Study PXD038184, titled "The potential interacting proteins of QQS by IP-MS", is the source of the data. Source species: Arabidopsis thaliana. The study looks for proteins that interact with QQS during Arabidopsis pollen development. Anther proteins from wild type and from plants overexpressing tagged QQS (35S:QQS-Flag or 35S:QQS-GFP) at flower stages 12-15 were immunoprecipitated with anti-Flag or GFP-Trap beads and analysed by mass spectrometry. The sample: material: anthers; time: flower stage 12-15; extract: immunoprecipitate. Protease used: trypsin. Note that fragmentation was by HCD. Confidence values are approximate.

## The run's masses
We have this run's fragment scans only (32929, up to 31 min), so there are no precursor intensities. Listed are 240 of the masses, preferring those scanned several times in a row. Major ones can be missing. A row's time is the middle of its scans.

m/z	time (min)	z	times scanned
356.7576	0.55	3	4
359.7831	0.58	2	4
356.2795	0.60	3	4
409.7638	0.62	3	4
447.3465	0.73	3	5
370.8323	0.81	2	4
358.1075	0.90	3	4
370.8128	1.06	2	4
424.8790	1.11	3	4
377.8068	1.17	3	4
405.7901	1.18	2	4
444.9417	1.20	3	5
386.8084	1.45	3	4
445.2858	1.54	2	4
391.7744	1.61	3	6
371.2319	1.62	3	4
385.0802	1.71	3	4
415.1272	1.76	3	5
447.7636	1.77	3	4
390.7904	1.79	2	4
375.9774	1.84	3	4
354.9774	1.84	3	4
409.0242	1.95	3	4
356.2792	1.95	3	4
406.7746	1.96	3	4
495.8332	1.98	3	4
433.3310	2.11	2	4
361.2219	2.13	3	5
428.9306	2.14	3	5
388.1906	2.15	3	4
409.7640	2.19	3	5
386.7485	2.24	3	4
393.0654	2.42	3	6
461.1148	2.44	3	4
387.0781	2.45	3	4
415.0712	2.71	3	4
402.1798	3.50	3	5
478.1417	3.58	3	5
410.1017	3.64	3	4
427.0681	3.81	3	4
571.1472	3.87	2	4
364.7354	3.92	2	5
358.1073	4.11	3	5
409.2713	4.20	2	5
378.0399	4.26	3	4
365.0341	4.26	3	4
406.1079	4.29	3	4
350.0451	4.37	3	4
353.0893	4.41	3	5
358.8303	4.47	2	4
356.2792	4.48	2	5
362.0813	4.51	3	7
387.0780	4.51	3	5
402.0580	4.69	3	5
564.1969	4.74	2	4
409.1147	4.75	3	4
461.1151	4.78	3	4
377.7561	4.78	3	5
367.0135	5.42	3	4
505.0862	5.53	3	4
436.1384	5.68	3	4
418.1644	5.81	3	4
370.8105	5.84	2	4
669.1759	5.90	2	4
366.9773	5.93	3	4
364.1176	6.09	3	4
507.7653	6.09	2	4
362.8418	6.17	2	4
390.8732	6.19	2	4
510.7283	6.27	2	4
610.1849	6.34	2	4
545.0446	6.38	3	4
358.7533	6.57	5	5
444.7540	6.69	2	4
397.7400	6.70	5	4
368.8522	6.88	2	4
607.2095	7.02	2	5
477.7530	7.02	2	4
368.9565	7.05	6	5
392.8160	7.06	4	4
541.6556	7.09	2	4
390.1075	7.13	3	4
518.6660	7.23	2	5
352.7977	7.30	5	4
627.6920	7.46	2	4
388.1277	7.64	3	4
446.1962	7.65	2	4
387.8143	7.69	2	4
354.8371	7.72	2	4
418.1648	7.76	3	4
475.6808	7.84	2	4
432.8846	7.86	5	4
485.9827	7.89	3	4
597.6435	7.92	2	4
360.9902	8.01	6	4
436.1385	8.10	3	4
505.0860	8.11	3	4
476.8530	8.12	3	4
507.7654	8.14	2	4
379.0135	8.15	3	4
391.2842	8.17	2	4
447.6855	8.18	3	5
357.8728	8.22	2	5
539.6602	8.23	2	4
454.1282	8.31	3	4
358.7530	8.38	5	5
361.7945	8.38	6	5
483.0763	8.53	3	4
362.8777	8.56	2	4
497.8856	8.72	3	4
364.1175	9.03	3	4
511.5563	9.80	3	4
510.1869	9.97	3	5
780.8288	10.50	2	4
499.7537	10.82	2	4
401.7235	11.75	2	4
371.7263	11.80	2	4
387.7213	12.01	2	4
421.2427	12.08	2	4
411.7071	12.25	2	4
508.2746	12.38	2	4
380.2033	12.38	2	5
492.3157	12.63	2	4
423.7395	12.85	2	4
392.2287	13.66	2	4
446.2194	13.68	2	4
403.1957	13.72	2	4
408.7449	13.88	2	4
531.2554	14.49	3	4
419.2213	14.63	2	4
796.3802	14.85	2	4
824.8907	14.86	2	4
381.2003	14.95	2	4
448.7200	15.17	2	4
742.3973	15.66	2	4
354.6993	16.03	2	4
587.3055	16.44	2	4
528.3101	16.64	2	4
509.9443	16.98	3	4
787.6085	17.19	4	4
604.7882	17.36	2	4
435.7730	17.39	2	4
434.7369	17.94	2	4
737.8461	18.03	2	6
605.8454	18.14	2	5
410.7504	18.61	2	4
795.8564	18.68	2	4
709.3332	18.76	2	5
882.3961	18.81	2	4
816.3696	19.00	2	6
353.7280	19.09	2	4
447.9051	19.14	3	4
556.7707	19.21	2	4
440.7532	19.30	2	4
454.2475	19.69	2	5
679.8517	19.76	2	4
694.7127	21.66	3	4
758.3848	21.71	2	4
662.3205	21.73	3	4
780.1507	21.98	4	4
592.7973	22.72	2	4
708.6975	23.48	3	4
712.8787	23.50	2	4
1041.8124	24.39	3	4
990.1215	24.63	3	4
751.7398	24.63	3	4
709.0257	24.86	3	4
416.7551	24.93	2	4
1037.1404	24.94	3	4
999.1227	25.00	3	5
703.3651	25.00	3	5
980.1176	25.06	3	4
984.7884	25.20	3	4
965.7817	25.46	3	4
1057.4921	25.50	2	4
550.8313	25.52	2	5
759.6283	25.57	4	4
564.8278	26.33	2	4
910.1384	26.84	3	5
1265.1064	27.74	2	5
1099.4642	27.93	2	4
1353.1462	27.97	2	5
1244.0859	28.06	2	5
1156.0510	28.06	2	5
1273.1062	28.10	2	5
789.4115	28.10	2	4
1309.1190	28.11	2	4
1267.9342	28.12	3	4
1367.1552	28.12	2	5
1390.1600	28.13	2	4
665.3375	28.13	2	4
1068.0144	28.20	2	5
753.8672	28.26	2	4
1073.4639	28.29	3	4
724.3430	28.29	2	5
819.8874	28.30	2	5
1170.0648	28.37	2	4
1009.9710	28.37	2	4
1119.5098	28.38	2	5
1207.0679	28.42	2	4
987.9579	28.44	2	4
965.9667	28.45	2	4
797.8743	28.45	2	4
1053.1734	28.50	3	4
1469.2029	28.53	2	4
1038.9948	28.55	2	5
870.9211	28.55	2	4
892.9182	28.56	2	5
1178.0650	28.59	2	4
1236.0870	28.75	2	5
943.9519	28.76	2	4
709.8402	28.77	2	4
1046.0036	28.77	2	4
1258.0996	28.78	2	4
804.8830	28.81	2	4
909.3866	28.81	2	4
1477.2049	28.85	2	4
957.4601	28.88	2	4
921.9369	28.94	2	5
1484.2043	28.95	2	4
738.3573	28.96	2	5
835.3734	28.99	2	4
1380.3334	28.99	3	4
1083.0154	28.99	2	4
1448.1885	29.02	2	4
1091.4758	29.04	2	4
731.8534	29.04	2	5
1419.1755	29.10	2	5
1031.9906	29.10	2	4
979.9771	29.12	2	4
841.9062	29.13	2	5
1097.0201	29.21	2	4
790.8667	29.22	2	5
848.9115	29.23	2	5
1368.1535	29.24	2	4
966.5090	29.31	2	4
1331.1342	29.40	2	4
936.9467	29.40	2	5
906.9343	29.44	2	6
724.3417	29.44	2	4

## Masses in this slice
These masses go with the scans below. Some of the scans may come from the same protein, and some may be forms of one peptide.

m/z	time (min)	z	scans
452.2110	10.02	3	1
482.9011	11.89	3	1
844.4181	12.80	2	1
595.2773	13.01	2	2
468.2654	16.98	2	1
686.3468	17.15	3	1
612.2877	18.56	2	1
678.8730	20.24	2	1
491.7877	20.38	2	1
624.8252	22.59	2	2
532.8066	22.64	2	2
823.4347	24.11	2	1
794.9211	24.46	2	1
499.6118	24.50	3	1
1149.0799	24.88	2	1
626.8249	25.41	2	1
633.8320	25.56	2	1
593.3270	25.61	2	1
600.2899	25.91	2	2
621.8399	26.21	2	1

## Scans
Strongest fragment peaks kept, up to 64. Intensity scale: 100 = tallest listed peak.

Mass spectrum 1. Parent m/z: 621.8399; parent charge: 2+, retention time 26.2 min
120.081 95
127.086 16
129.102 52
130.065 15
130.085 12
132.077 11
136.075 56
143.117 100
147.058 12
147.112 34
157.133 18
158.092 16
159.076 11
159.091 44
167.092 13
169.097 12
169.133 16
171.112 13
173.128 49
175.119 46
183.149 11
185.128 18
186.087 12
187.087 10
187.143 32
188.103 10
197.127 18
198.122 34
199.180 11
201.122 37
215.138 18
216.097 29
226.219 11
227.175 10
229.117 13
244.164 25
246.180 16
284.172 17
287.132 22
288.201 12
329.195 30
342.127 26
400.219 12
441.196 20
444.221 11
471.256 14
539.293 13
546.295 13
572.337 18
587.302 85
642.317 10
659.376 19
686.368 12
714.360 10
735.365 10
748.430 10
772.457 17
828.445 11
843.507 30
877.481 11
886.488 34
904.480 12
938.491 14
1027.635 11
Possible peptides:
1. [Carbamidomethyl]-LWSLVPEDVK [0.90]
Protein: Large ribosomal subunit protein uL15y (RPL27AB, Q9LR33) (or a close relative)
Explained peaks: 143.117 (a1); 587.302 (y5); 129.102 (y1-H2O); 159.091 (imm W); 147.112 (y1); 886.488 (y8); 329.195 (a2); 342.127 (internal PED); 441.196 (internal VPED); 246.180 (y2); 171.112 (b1); 539.293 (b4-H2O); 686.368 (y6); 130.085 (y1-NH3); 444.221 (b3)

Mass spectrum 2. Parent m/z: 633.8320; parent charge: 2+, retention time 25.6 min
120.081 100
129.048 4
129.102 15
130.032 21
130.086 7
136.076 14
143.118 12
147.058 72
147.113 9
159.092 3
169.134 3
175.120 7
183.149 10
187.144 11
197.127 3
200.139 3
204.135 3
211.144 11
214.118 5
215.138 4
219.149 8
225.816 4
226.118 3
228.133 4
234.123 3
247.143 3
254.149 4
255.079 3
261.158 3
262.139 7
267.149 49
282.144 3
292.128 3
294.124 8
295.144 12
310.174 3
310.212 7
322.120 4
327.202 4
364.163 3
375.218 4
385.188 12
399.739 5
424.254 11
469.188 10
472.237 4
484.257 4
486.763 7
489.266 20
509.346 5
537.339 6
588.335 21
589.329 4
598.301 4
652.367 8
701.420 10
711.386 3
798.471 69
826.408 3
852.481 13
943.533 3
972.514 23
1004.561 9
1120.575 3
Possible peptides:
1. FFC[Propionamide]PIVNLDK [0.90]
Protein: Large ribosomal subunit protein uL15y (RPL27AB, Q9LR33) (or a close relative)
Explained peaks: 120.081 (imm F); 798.471 (y7); 267.149 (a2); 972.514 (y8); 588.335 (y5); 489.266 (y4); 129.102 (y1-H2O); 385.188 (internal C[Propionamide]PI); 295.144 (b2); 424.254 (internal PIVN); 211.144 (internal PI); 183.149 (internal PI-CO); 701.420 (y6); 469.188 (b3); 147.113 (y1); 652.367 (internal PIVNLD); 294.124 (internal FC[Propionamide]-CO); 262.139 (y2); 310.212 (internal PIV); 486.763 (y8++); 130.086 (y1-NH3); 537.339 (internal PIVNL); 399.739 (y7++); 214.118 (internal VN); 472.237 (y4-NH3); 322.120 (internal FC[Propionamide]); 327.202 (internal IVN); 228.133 (internal NL); 484.257 (internal C[Propionamide]PIV); 200.139 (internal NL-CO)

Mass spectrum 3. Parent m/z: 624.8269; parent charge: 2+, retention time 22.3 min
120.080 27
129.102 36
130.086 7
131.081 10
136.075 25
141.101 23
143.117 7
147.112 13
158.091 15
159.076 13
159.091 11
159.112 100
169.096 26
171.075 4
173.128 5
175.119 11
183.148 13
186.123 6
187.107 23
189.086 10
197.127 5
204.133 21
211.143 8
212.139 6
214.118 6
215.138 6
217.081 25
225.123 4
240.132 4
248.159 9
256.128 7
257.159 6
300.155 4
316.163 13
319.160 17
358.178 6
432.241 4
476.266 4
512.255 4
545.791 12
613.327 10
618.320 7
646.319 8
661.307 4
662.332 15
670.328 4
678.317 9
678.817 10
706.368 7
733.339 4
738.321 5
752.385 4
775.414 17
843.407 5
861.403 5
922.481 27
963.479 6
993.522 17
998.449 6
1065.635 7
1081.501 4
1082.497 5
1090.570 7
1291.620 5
Possible peptides:
1. SAPAFIE[Carbamidomethyl]LDTK [0.65]
2. SAPAFIELD[Carbamidomethyl]TK [0.10]
These differ only in where the modification sits.
Protein: ATP synthase subunit beta, chloroplastic (atpB, P19366), if the peptide is right
Explained peaks, taking the likeliest candidate: 129.102 (y1-H2O); 922.481 (y7); 120.080 (imm F); 775.414 (y6); 993.522 (y8); 662.332 (y5); 147.112 (y1); 159.076 (b2); 316.163 (internal PAF); 545.791 (y9++); 131.081 (a2); 248.159 (y2); 130.086 (y1-NH3); 1090.570 (y9); 256.128 (b3); 240.132 (internal APA); 476.266 (y4)

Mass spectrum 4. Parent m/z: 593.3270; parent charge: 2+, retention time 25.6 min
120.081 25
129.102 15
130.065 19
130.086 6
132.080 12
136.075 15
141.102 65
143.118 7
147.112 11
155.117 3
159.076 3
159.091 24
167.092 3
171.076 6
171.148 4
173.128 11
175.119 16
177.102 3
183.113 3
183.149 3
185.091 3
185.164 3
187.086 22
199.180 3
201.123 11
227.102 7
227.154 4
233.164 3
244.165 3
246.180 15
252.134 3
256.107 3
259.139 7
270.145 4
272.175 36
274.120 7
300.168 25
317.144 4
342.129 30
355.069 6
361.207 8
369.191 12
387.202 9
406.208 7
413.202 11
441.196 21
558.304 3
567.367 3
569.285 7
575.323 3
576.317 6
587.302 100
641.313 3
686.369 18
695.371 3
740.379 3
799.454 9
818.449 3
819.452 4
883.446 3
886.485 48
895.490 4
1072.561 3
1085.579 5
Compared with scan 1, the neutral mass is about 57.03 Da lighter. Shared peaks include scan 1's y1, y2, y5, y6 and y8. Shifted by that mass: that scan's b3 to 387.202.
Possible peptides:
1. LWSLVPEDVK [0.99]
Protein: Large ribosomal subunit protein uL15y (RPL27AB, Q9LR33) (or a close relative)
Explained peaks: 587.302 (y5); 886.485 (y8); 272.175 (a2); 342.129 (internal PED); 300.168 (b2); 159.091 (imm W); 441.196 (internal VPED); 686.369 (y6); 129.102 (y1-H2O); 246.180 (y2); 369.191 (b3-H2O); 201.123 (internal SL); 147.112 (y1); 173.128 (internal SL-CO); 799.454 (y7); 387.202 (b3); 361.207 (y3); 274.120 (internal WS); 227.102 (internal PE); 130.086 (y1-NH3); 183.113 (internal SL-H2O); 1072.561 (y9); 256.107 (internal WS-H2O)

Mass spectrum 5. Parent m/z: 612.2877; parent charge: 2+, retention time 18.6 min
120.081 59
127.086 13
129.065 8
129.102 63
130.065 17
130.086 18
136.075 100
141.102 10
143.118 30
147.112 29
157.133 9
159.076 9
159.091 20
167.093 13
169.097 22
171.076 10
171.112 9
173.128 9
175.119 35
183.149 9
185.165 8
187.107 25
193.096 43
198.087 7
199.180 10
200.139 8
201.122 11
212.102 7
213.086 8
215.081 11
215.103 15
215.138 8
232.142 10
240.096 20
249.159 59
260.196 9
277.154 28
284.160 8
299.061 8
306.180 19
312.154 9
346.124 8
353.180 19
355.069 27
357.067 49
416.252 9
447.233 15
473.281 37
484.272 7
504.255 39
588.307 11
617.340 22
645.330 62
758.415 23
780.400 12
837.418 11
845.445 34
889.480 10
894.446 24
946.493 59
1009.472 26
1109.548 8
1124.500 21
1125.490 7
Possible peptides:
1. VDDGGYIGGGWK [0.99]
Protein: Probable protein phosphatase 2C 76 (At5g53140, Q94AT1)
Explained peaks: 136.075 (imm Y); 129.102 (y1-H2O); 504.255 (y5); 147.112 (y1); 1009.472 (y10); 187.107 (a2); 894.446 (y9); 617.340 (y6); 1124.500 (y11); 159.091 (imm W); 130.086 (y1-NH3); 215.103 (b2); 447.233 (y4); 780.400 (y7); 837.418 (y8)

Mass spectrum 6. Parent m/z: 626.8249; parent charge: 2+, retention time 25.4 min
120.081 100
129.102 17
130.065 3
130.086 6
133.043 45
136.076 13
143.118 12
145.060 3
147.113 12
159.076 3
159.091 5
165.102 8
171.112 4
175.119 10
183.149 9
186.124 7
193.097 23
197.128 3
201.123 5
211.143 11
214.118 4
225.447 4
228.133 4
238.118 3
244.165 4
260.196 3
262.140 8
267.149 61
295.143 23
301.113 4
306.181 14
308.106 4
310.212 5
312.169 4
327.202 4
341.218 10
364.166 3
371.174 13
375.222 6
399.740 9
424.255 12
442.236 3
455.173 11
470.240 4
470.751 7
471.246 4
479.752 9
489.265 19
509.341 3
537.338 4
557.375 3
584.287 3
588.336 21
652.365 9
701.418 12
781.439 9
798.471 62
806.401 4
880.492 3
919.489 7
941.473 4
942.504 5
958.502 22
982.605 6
Against scan 2, the neutral mass is about 14.01 Da lighter. Shared peaks include that scan's b2, y1, y2, y4, y5, y6, y7 and y7++. Shifted by that mass, divided by the ion's charge: that scan's b3 to 455.173, y8 to 958.502, y8++ to 479.752.
Possible peptides:
1. FFC[Carbamidomethyl]PIVNLDK [0.99]
Protein: Large ribosomal subunit protein uL15y (RPL27AB, Q9LR33) (or a close relative)
Explained peaks: 120.081 (imm F); 798.471 (y7); 267.149 (a2); 133.043 (imm C(cam)); 295.143 (b2); 958.502 (y8); 588.336 (y5); 489.265 (y4); 129.102 (y1-H2O); 371.174 (internal C[Carbamidomethyl]PI); 147.113 (y1); 424.255 (internal PIVN); 701.418 (y6); 455.173 (b3); 211.143 (internal PI); 183.149 (internal PI-CO); 781.439 (y7-NH3); 652.365 (internal PIVNLD); 399.740 (y7++); 479.752 (y8++); 262.140 (y2); 186.124 (internal VN-CO); 470.751 (y8-H2O++); 130.086 (y1-NH3); 375.222 (y3); 310.212 (internal PIV); 941.473 (y8-NH3); 228.133 (internal NL); 537.338 (internal PIVNL); 470.240 (internal C[Carbamidomethyl]PIV); 214.118 (internal VN); 308.106 (internal FC[Carbamidomethyl]); 327.202 (internal IVN)

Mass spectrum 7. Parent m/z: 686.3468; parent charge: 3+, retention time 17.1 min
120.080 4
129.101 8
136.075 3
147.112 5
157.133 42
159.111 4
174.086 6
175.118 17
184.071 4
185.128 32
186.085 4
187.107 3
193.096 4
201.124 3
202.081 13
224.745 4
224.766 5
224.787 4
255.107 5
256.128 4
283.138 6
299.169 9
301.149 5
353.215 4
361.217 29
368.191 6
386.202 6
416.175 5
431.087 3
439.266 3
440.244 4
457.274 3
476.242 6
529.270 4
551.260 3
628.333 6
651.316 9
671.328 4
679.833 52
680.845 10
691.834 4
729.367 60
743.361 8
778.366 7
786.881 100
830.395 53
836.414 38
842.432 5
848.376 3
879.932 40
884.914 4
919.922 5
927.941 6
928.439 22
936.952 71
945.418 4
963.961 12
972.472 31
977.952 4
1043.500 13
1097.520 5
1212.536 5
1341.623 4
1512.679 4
Possible peptides:
1. LANSVDVGSLRDPQEDSVR [0.99]
Protein: Cytochrome b-c1 complex subunit Rieske-1, mitochondrial (UCR1-1, Q94JS0) (or a close relative)
Explained peaks: 786.881 (y14++); 936.952 (y17++); 729.367 (y13++); 830.395 (y7); 679.833 (y12++); 157.133 (a2); 879.932 (y16++); 836.414 (y15++); 185.128 (b2); 972.472 (y18++); 361.217 (y3); 928.439 (y17-NH3++); 175.118 (y1); 202.081 (internal NS); 963.961 (y18-NH3++); 299.169 (b3); 651.316 (y11++); 778.366 (y14-NH3++); 368.191 (b4-H2O); 476.242 (y4); 174.086 (internal NS-CO); 386.202 (b4); 283.138 (internal NSV-H2O); 927.941 (y17-H2O++); 301.149 (internal NSV); 416.175 (internal NSVD); 945.418 (y8); 186.085 (internal AN); 184.071 (internal NS-H2O); 1341.623 (y12-NH3); 159.111 (internal SV-CO); 187.107 (internal SV); 201.124 (internal SL); 551.260 (y9++)

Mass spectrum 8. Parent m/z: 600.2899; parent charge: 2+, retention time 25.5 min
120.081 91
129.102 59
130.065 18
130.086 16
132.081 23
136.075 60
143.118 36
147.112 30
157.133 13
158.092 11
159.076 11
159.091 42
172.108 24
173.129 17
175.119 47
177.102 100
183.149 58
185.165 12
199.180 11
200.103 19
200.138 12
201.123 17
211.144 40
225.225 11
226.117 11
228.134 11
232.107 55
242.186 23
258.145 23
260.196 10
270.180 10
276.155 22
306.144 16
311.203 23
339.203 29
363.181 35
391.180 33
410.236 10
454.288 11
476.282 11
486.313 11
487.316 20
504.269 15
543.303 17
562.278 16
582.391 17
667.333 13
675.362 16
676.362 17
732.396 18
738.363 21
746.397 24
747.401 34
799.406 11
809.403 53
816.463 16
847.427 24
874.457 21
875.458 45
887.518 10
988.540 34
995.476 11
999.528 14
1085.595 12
Possible peptides:
1. [Carbamidomethyl]-FWAAYIDEK [0.85]
Protein: Glutathione S-transferase U17 (GSTU17, Q9FUS8)
Explained peaks: 177.102 (a1); 120.081 (imm F); 136.075 (imm Y); 129.102 (y1-H2O); 809.403 (b6); 159.091 (imm W); 363.181 (a2); 391.180 (b2); 147.112 (y1); 258.145 (y2-H2O); 276.155 (y2); 738.363 (y6); 130.086 (y1-NH3); 306.144 (internal AAY); 504.269 (y4); 667.333 (y5); 995.476 (y8)

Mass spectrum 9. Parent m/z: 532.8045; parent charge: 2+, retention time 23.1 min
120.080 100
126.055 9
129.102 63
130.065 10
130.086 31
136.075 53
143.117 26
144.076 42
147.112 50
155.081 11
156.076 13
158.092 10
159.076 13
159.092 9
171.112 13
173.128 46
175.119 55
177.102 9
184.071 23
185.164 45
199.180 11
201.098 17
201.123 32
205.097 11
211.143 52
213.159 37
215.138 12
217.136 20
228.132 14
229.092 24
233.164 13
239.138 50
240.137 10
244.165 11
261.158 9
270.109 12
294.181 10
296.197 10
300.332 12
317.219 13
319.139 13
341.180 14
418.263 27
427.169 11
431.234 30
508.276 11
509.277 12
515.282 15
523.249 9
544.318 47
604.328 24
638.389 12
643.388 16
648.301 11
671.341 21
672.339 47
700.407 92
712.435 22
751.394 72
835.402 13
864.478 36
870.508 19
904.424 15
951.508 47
Possible peptides:
1. LSIFE[Carbamidomethyl]TGIK [0.90]
Protein: ATP synthase subunit beta, chloroplastic (atpB, P19366)
Explained peaks: 120.080 (imm F); 751.394 (y6); 129.102 (y1-H2O); 147.112 (y1); 951.508 (y8); 173.128 (a2); 864.478 (y7); 201.123 (b2); 130.086 (y1-NH3); 418.263 (y4); 604.328 (y5); 317.219 (y3); 296.197 (b3-H2O)

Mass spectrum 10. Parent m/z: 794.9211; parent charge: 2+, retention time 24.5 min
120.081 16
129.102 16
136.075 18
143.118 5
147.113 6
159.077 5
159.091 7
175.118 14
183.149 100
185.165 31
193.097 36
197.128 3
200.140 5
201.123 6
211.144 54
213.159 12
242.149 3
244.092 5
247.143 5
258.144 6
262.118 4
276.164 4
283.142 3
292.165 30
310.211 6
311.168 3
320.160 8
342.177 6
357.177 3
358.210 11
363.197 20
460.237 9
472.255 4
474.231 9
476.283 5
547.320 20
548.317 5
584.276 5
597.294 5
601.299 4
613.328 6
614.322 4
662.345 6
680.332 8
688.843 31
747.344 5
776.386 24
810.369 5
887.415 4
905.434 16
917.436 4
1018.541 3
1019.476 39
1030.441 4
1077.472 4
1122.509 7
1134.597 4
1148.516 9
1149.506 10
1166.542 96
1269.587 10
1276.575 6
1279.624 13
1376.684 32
Possible peptides:
1. VIPIFNENDAISTR [0.99]
Protein: Delta-1-pyrroline-5-carboxylate synthase A (P5CSA, P54887)
Explained peaks: 183.149 (internal IP-CO); 1166.542 (y10); 211.144 (internal IP); 1019.476 (y9); 1376.684 (y12); 688.843 (y12++); 185.165 (a2); 776.386 (y7); 363.197 (y3); 547.320 (y5); 120.081 (imm F); 905.434 (y8); 175.118 (y1); 1279.624 (y11); 213.159 (b2); 358.210 (internal PIF); 1149.506 (y10-NH3); 680.332 (y12-NH3++); 310.211 (b3); 201.123 (internal IS); 662.345 (y6); 244.092 (internal NE); 476.283 (y4); 262.118 (internal FN); 472.255 (internal PIFN); 276.164 (y2); 887.415 (y8-H2O); 601.299 (internal PIFNE)

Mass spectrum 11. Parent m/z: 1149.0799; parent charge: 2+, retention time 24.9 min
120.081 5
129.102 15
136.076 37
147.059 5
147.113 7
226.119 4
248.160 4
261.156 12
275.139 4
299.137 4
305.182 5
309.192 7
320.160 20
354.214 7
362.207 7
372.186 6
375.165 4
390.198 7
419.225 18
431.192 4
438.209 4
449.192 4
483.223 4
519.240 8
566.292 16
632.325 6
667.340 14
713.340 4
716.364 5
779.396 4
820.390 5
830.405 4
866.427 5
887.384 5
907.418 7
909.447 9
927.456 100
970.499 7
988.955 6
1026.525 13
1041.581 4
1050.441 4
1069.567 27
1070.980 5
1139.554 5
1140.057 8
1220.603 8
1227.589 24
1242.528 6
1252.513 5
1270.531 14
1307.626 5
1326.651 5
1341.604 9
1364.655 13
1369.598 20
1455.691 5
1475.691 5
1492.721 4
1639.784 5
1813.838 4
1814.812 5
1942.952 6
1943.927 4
Possible peptides:
1. KGPAPYNLEVPTYSFLEENK via the M+1 peak [0.99]
Protein: Cytochrome b-c1 complex subunit Rieske-1, mitochondrial (UCR1-1, Q94JS0) (or a close relative)
Explained peaks: 136.076 (imm Y); 1069.567 (b10); 1227.589 (y10); 129.102 (y1-H2O); 261.156 (y2); 519.240 (y4); 1140.057 (precursor-NH3++); 147.113 (y1); 970.499 (b9); 354.214 (b4); 390.198 (y3); 372.186 (y3-H2O); 632.325 (y5); 1942.952 (y16); 1326.651 (y11); 866.427 (y7); 120.081 (imm F); 716.364 (internal PYNLEV); 1455.691 (y12); 226.119 (internal GPA); 375.165 (internal PYN); 779.396 (y6)

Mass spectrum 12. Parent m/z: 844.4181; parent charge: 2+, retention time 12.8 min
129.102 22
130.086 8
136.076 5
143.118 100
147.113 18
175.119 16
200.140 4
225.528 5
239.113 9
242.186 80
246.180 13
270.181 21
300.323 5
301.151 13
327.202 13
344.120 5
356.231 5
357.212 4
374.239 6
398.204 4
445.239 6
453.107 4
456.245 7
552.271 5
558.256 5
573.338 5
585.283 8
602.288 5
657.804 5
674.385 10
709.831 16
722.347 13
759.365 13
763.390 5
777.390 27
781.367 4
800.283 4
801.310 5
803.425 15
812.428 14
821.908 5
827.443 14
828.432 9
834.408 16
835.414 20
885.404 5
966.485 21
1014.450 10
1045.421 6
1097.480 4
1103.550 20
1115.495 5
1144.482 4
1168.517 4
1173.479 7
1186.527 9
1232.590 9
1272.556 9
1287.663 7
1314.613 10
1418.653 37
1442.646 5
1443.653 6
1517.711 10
Possible peptides:
1. [Carbamidomethyl]-IVGEEHYETAQQVK [0.65]
Protein: ATP synthase subunit beta, chloroplastic (atpB, P19366), if the peptide is right
Explained peaks: 143.118 (a1); 242.186 (a2); 1418.653 (y12); 129.102 (y1-H2O); 270.181 (b2); 966.485 (y8); 1103.550 (y9); 835.414 (precursor-H2O++); 147.113 (y1); 709.831 (y12++); 803.425 (y7); 246.180 (y2); 327.202 (b3); 759.365 (y13++); 301.151 (internal TAQ); 722.347 (b6); 1517.711 (y13); 1014.450 (b8); 1314.613 (b11); 674.385 (y6); 1232.590 (y10); 1186.527 (b10); 130.086 (y1-NH3); 585.283 (b5); 456.245 (b4); 374.239 (y3); 1443.653 (b12 isotope); 885.404 (b7); 1115.495 (b9); 1442.646 (b12); 552.271 (y9++); 657.804 (b11++); 356.231 (y3-H2O); 573.338 (y5); 558.256 (b9++); 136.076 (imm Y); 357.212 (y3-NH3); 1097.480 (b9-H2O); 1168.517 (b10-H2O)

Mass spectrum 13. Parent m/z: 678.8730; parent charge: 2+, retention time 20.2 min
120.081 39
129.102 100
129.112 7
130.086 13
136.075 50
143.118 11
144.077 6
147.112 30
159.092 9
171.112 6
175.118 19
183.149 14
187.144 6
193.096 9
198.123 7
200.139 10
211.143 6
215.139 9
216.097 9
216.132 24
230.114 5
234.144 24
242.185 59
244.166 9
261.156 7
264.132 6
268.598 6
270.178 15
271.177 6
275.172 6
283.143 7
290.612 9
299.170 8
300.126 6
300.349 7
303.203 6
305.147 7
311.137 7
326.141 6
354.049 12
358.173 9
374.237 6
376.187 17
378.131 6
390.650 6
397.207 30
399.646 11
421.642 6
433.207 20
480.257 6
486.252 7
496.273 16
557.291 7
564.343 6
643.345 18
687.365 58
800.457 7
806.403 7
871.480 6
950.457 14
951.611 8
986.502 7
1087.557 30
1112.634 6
Possible peptides:
1. [Carbamidomethyl]-VITDAIPETVGGK [0.70]
Protein: Delta-1-pyrroline-5-carboxylate synthase A (P5CSA, P54887) (or a close relative), if the peptide is right
Explained peaks: 129.102 (a1); 242.185 (a2); 687.365 (y7); 1087.557 (y11); 397.207 (internal DAIP); 147.112 (y1); 270.178 (b2); 130.086 (y1-NH3); 986.502 (y10); 557.291 (b5); 800.457 (y8); 261.156 (y3); 486.252 (b4); 871.480 (y9)

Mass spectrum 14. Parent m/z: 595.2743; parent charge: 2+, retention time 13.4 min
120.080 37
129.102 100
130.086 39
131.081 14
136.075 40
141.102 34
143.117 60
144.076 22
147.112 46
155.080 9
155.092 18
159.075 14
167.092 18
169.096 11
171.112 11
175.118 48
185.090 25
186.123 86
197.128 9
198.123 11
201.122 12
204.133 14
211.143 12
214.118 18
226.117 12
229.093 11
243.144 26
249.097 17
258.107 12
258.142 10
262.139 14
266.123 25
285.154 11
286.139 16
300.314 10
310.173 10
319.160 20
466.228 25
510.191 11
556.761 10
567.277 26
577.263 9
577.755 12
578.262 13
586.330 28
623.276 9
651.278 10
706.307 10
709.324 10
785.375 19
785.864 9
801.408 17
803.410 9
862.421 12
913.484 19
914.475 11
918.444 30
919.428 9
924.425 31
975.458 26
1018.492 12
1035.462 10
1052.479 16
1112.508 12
Possible peptides:
1. HQDEITFGDK [0.90]
Protein: Delta-1-pyrroline-5-carboxylate synthase A (P5CSA, P54887)
Explained peaks: 129.102 (y1-H2O); 147.112 (y1); 130.086 (y1-NH3); 120.080 (imm F); 924.425 (y8); 567.277 (y5); 266.123 (b2); 466.228 (y4); 319.160 (y3); 249.097 (b2-NH3); 1052.479 (y9); 262.139 (y2); 510.191 (b4); 706.307 (b6-H2O); 1035.462 (y9-NH3); 623.276 (b5)

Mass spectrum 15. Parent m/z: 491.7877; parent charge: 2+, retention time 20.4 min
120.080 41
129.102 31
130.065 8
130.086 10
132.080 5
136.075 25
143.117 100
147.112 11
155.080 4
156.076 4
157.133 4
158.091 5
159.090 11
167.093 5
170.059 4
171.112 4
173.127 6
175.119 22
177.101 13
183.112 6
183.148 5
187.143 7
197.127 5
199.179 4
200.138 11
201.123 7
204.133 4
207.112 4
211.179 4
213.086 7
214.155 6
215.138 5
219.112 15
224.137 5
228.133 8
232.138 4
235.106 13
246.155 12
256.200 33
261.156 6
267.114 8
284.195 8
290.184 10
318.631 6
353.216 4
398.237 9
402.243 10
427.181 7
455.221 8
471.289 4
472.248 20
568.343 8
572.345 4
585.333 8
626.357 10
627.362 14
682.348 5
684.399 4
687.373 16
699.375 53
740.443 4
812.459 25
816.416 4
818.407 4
Possible peptides:
1. [Carbamidomethyl]-ILNIPEAR [0.85]
Protein: Delta-1-pyrroline-5-carboxylate synthase A (P5CSA, P54887)
Explained peaks: 143.117 (a1); 699.375 (y6); 256.200 (a2); 812.459 (y7); 175.119 (y1); 472.248 (y4); 246.155 (y2); 200.138 (internal LN-CO); 398.237 (b3); 455.221 (y4-NH3); 228.133 (internal LN); 585.333 (y5); 284.195 (b2); 682.348 (y6-NH3); 158.091 (y1-NH3); 171.112 (b1)

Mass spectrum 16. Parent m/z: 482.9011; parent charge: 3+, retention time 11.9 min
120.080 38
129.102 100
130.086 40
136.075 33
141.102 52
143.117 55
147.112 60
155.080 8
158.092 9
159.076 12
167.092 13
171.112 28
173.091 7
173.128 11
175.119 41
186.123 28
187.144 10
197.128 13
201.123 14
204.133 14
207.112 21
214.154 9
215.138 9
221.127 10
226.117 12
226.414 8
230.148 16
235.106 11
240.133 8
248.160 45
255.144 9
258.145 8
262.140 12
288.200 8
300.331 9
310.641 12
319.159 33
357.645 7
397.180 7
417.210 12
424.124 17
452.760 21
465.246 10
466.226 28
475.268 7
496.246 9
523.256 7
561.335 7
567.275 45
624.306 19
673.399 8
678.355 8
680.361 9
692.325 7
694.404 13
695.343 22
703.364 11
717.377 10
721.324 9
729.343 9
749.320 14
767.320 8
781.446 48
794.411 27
Compared with scan 14, the neutral mass is about 257.15 Da heavier. Recurring here: that scan's y1, y2, y3, y4 and y5.
Possible peptides:
1. EKHQDEITFGDK [0.99]
Protein: Delta-1-pyrroline-5-carboxylate synthase A (P5CSA, P54887)
Explained peaks: 129.102 (y1-H2O); 147.112 (y1); 567.275 (y5); 130.086 (y1-NH3); 120.080 (imm F); 319.159 (y3); 466.226 (y4); 230.148 (a2); 749.320 (b6-H2O); 262.140 (y2); 310.641 (b5-H2O++); 680.361 (y6); 240.133 (b2-H2O); 767.320 (b6); 258.145 (b2); 523.256 (b4)
Apparently also in the isolation window: AVVAQSYAR, 2+, precursor 482.76. Ions: 171.112 (b2); 175.119 (y1); 496.246 (y4); 624.306 (y5); 695.343 (y6); 794.411 (y7)

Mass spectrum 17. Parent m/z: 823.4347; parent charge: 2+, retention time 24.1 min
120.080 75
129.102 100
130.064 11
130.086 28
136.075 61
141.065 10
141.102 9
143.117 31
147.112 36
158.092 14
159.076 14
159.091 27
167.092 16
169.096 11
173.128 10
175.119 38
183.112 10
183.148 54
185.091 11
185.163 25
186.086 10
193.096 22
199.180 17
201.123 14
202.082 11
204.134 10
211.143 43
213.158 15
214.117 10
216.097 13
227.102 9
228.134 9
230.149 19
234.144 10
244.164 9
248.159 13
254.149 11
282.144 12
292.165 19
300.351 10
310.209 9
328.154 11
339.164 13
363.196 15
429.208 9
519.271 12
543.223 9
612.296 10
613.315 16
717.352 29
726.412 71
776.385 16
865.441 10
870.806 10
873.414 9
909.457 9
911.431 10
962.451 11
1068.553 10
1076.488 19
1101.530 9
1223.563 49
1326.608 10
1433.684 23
Against scan 10, the neutral mass is about 57.03 Da heavier. Shared peaks include scan 10's b2, b3, y1, y3 and y7. Moved by the same mass, divided by the ion's charge: that scan's y8 to 962.451, y9 to 1076.488, y10 to 1223.563, y12 to 1433.684, y12++ to 717.352.
Possible peptides:
1. VIPIFNE[Carbamidomethyl]NDAISTR [0.75]
Protein: Delta-1-pyrroline-5-carboxylate synthase A (P5CSA, P54887), if the peptide is right
Explained peaks: 120.080 (imm F); 1223.563 (y10); 175.119 (y1); 717.352 (y12++); 185.163 (a2); 1433.684 (y12); 1076.488 (y9); 776.385 (y7); 363.196 (y3); 213.158 (b2); 158.092 (y1-NH3); 962.451 (y8); 612.296 (y10++); 310.209 (b3)

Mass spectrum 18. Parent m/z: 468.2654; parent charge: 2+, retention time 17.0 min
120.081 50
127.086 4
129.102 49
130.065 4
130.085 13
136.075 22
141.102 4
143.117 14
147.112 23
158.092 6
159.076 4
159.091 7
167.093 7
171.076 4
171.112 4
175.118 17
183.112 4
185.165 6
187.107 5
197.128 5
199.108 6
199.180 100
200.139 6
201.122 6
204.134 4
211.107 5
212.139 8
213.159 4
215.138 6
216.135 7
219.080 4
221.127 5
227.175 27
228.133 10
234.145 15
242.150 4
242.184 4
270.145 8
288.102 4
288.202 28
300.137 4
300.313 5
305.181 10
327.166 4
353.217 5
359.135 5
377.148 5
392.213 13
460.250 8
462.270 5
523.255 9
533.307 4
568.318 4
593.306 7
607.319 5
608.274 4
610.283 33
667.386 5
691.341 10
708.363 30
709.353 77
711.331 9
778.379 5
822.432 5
Possible peptides:
1. LIVSMSASK [0.99]
Protein: Cytochrome b-c1 complex subunit Rieske-1, mitochondrial (UCR1-1, Q94JS0) (or a close relative)
Explained peaks: 199.180 (a2); 709.353 (y7); 129.102 (y1-H2O); 610.283 (y6); 227.175 (b2); 147.112 (y1); 234.145 (y2); 130.085 (y1-NH3); 392.213 (y4); 305.181 (y3); 691.341 (y7-H2O); 523.255 (y5); 216.135 (y2-H2O); 185.165 (internal IV-CO); 822.432 (y8); 187.107 (internal VS); 377.148 (internal SMSA); 159.076 (internal SA); 219.080 (internal SM); 213.159 (internal IV)

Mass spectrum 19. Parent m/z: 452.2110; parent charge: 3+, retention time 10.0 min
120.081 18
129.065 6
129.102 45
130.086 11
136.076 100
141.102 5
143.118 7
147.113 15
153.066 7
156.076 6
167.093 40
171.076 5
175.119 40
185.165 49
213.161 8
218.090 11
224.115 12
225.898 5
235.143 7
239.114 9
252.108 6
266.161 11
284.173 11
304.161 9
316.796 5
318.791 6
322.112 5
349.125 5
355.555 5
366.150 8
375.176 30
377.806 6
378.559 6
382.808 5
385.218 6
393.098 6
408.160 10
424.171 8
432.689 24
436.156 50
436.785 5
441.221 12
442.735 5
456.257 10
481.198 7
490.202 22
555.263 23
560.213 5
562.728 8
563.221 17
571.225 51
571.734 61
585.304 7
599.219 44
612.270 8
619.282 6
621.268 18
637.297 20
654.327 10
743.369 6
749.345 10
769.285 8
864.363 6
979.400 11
Possible peptides:
1. IVYDDH[Carbamidomethyl]NHER [0.90]
Protein: Cytochrome b-c1 complex subunit Rieske-1, mitochondrial (UCR1-1, Q94JS0) (or a close relative)
Explained peaks: 136.076 (imm Y); 571.734 (y8++); 185.165 (a2); 175.119 (y1); 375.176 (y5++); 432.689 (y6++); 555.263 (y4); 490.202 (y7++); 621.268 (y9++); 563.221 (y8-NH3++); 224.115 (internal NH-CO); 441.221 (y3); 979.400 (y7); 749.345 (y5); 304.161 (y2); 213.161 (b2); 562.728 (y8-H2O++); 424.171 (y6-NH3++); 481.198 (y7-H2O++); 864.363 (y6); 252.108 (internal NH)

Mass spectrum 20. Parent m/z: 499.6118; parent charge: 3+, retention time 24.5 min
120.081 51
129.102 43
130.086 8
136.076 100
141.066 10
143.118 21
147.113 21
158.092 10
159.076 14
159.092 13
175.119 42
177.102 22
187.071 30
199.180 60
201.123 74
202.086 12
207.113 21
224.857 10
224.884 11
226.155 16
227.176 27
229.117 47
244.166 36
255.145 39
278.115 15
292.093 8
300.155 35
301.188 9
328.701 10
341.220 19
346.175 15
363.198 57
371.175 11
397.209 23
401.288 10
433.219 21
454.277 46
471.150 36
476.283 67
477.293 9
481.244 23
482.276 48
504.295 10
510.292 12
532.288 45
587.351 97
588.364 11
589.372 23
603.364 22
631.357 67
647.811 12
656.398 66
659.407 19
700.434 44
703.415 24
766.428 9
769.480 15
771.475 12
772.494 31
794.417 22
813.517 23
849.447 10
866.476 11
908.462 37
Possible peptides:
1. RFEVVYNLLSTR [0.99]
Protein: NADH dehydrogenase [ubiquinone] iron-sulfur protein 3 (NAD9, Q95748)
Explained peaks: 136.076 (imm Y); 476.283 (y4); 631.357 (b5); 363.198 (y3); 120.081 (imm F); 532.288 (b4); 175.119 (y1); 908.462 (b7); 703.415 (y6); 589.372 (y5); 603.364 (a5); 794.417 (b6); 433.219 (b3); 341.220 (internal NLL); 346.175 (y3-NH3); 866.476 (y7); 504.295 (a4); 849.447 (y7-NH3); 158.092 (y1-NH3); 766.428 (a6)

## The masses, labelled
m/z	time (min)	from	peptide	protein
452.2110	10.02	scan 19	IVYDDH[Carbamidomethyl]NHER	UCR1-1 (or a close relative)
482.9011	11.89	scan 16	EKHQDEITFGDK	P5CSA
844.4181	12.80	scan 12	[Carbamidomethyl]-IVGEEHYETAQQVK (uncertain)	atpB, if the peptide is right
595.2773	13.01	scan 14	HQDEITFGDK	P5CSA
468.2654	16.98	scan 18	LIVSMSASK	UCR1-1 (or a close relative)
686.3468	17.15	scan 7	LANSVDVGSLRDPQEDSVR	UCR1-1 (or a close relative)
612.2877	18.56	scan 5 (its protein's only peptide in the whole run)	VDDGGYIGGGWK	At5g53140 (rests on one peptide)
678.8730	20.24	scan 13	[Carbamidomethyl]-VITDAIPETVGGK (uncertain)	P5CSA (or a close relative), if the peptide is right
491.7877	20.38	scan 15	[Carbamidomethyl]-ILNIPEAR	P5CSA
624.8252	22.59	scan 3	SAPAFIE[Carbamidomethyl]LDTK (uncertain)	atpB, if the peptide is right
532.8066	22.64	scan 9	LSIFE[Carbamidomethyl]TGIK	atpB
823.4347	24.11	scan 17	VIPIFNE[Carbamidomethyl]NDAISTR (uncertain)	P5CSA, if the peptide is right
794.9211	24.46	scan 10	VIPIFNENDAISTR	P5CSA
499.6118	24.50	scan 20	RFEVVYNLLSTR	NAD9
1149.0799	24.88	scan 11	KGPAPYNLEVPTYSFLEENK via the M+1 peak	UCR1-1 (or a close relative)
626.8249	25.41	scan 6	FFC[Carbamidomethyl]PIVNLDK	RPL27AB (or a close relative)
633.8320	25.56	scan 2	FFC[Propionamide]PIVNLDK	RPL27AB (or a close relative)
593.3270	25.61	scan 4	LWSLVPEDVK	RPL27AB (or a close relative)
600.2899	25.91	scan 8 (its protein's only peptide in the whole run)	[Carbamidomethyl]-FWAAYIDEK	GSTU17 (rests on one peptide)
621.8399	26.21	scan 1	[Carbamidomethyl]-LWSLVPEDVK	RPL27AB (or a close relative)

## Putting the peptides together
- Scans 1, 2, 4 and 6: 2 peptides of Large ribosomal subunit protein uL15y (RPL27AB, Q9LR33). These scans cover residues 68-87 of its 146 residues. Each could also come from a close relative.
- Scans 7, 11, 18 and 19: 4 peptides of Cytochrome b-c1 complex subunit Rieske-1, mitochondrial (UCR1-1, Q94JS0). These scans cover residues 91-100, 134-142, 184-202 and 249-268 of its 272 residues. Each could also come from a close relative.
- Scans 10, 14, 15 and 16: 4 peptides of Delta-1-pyrroline-5-carboxylate synthase A (P5CSA, P54887). These scans cover residues 149-162, 220-231 and 584-591 of its 717 residues. Scans 13 and 17 may belong here too.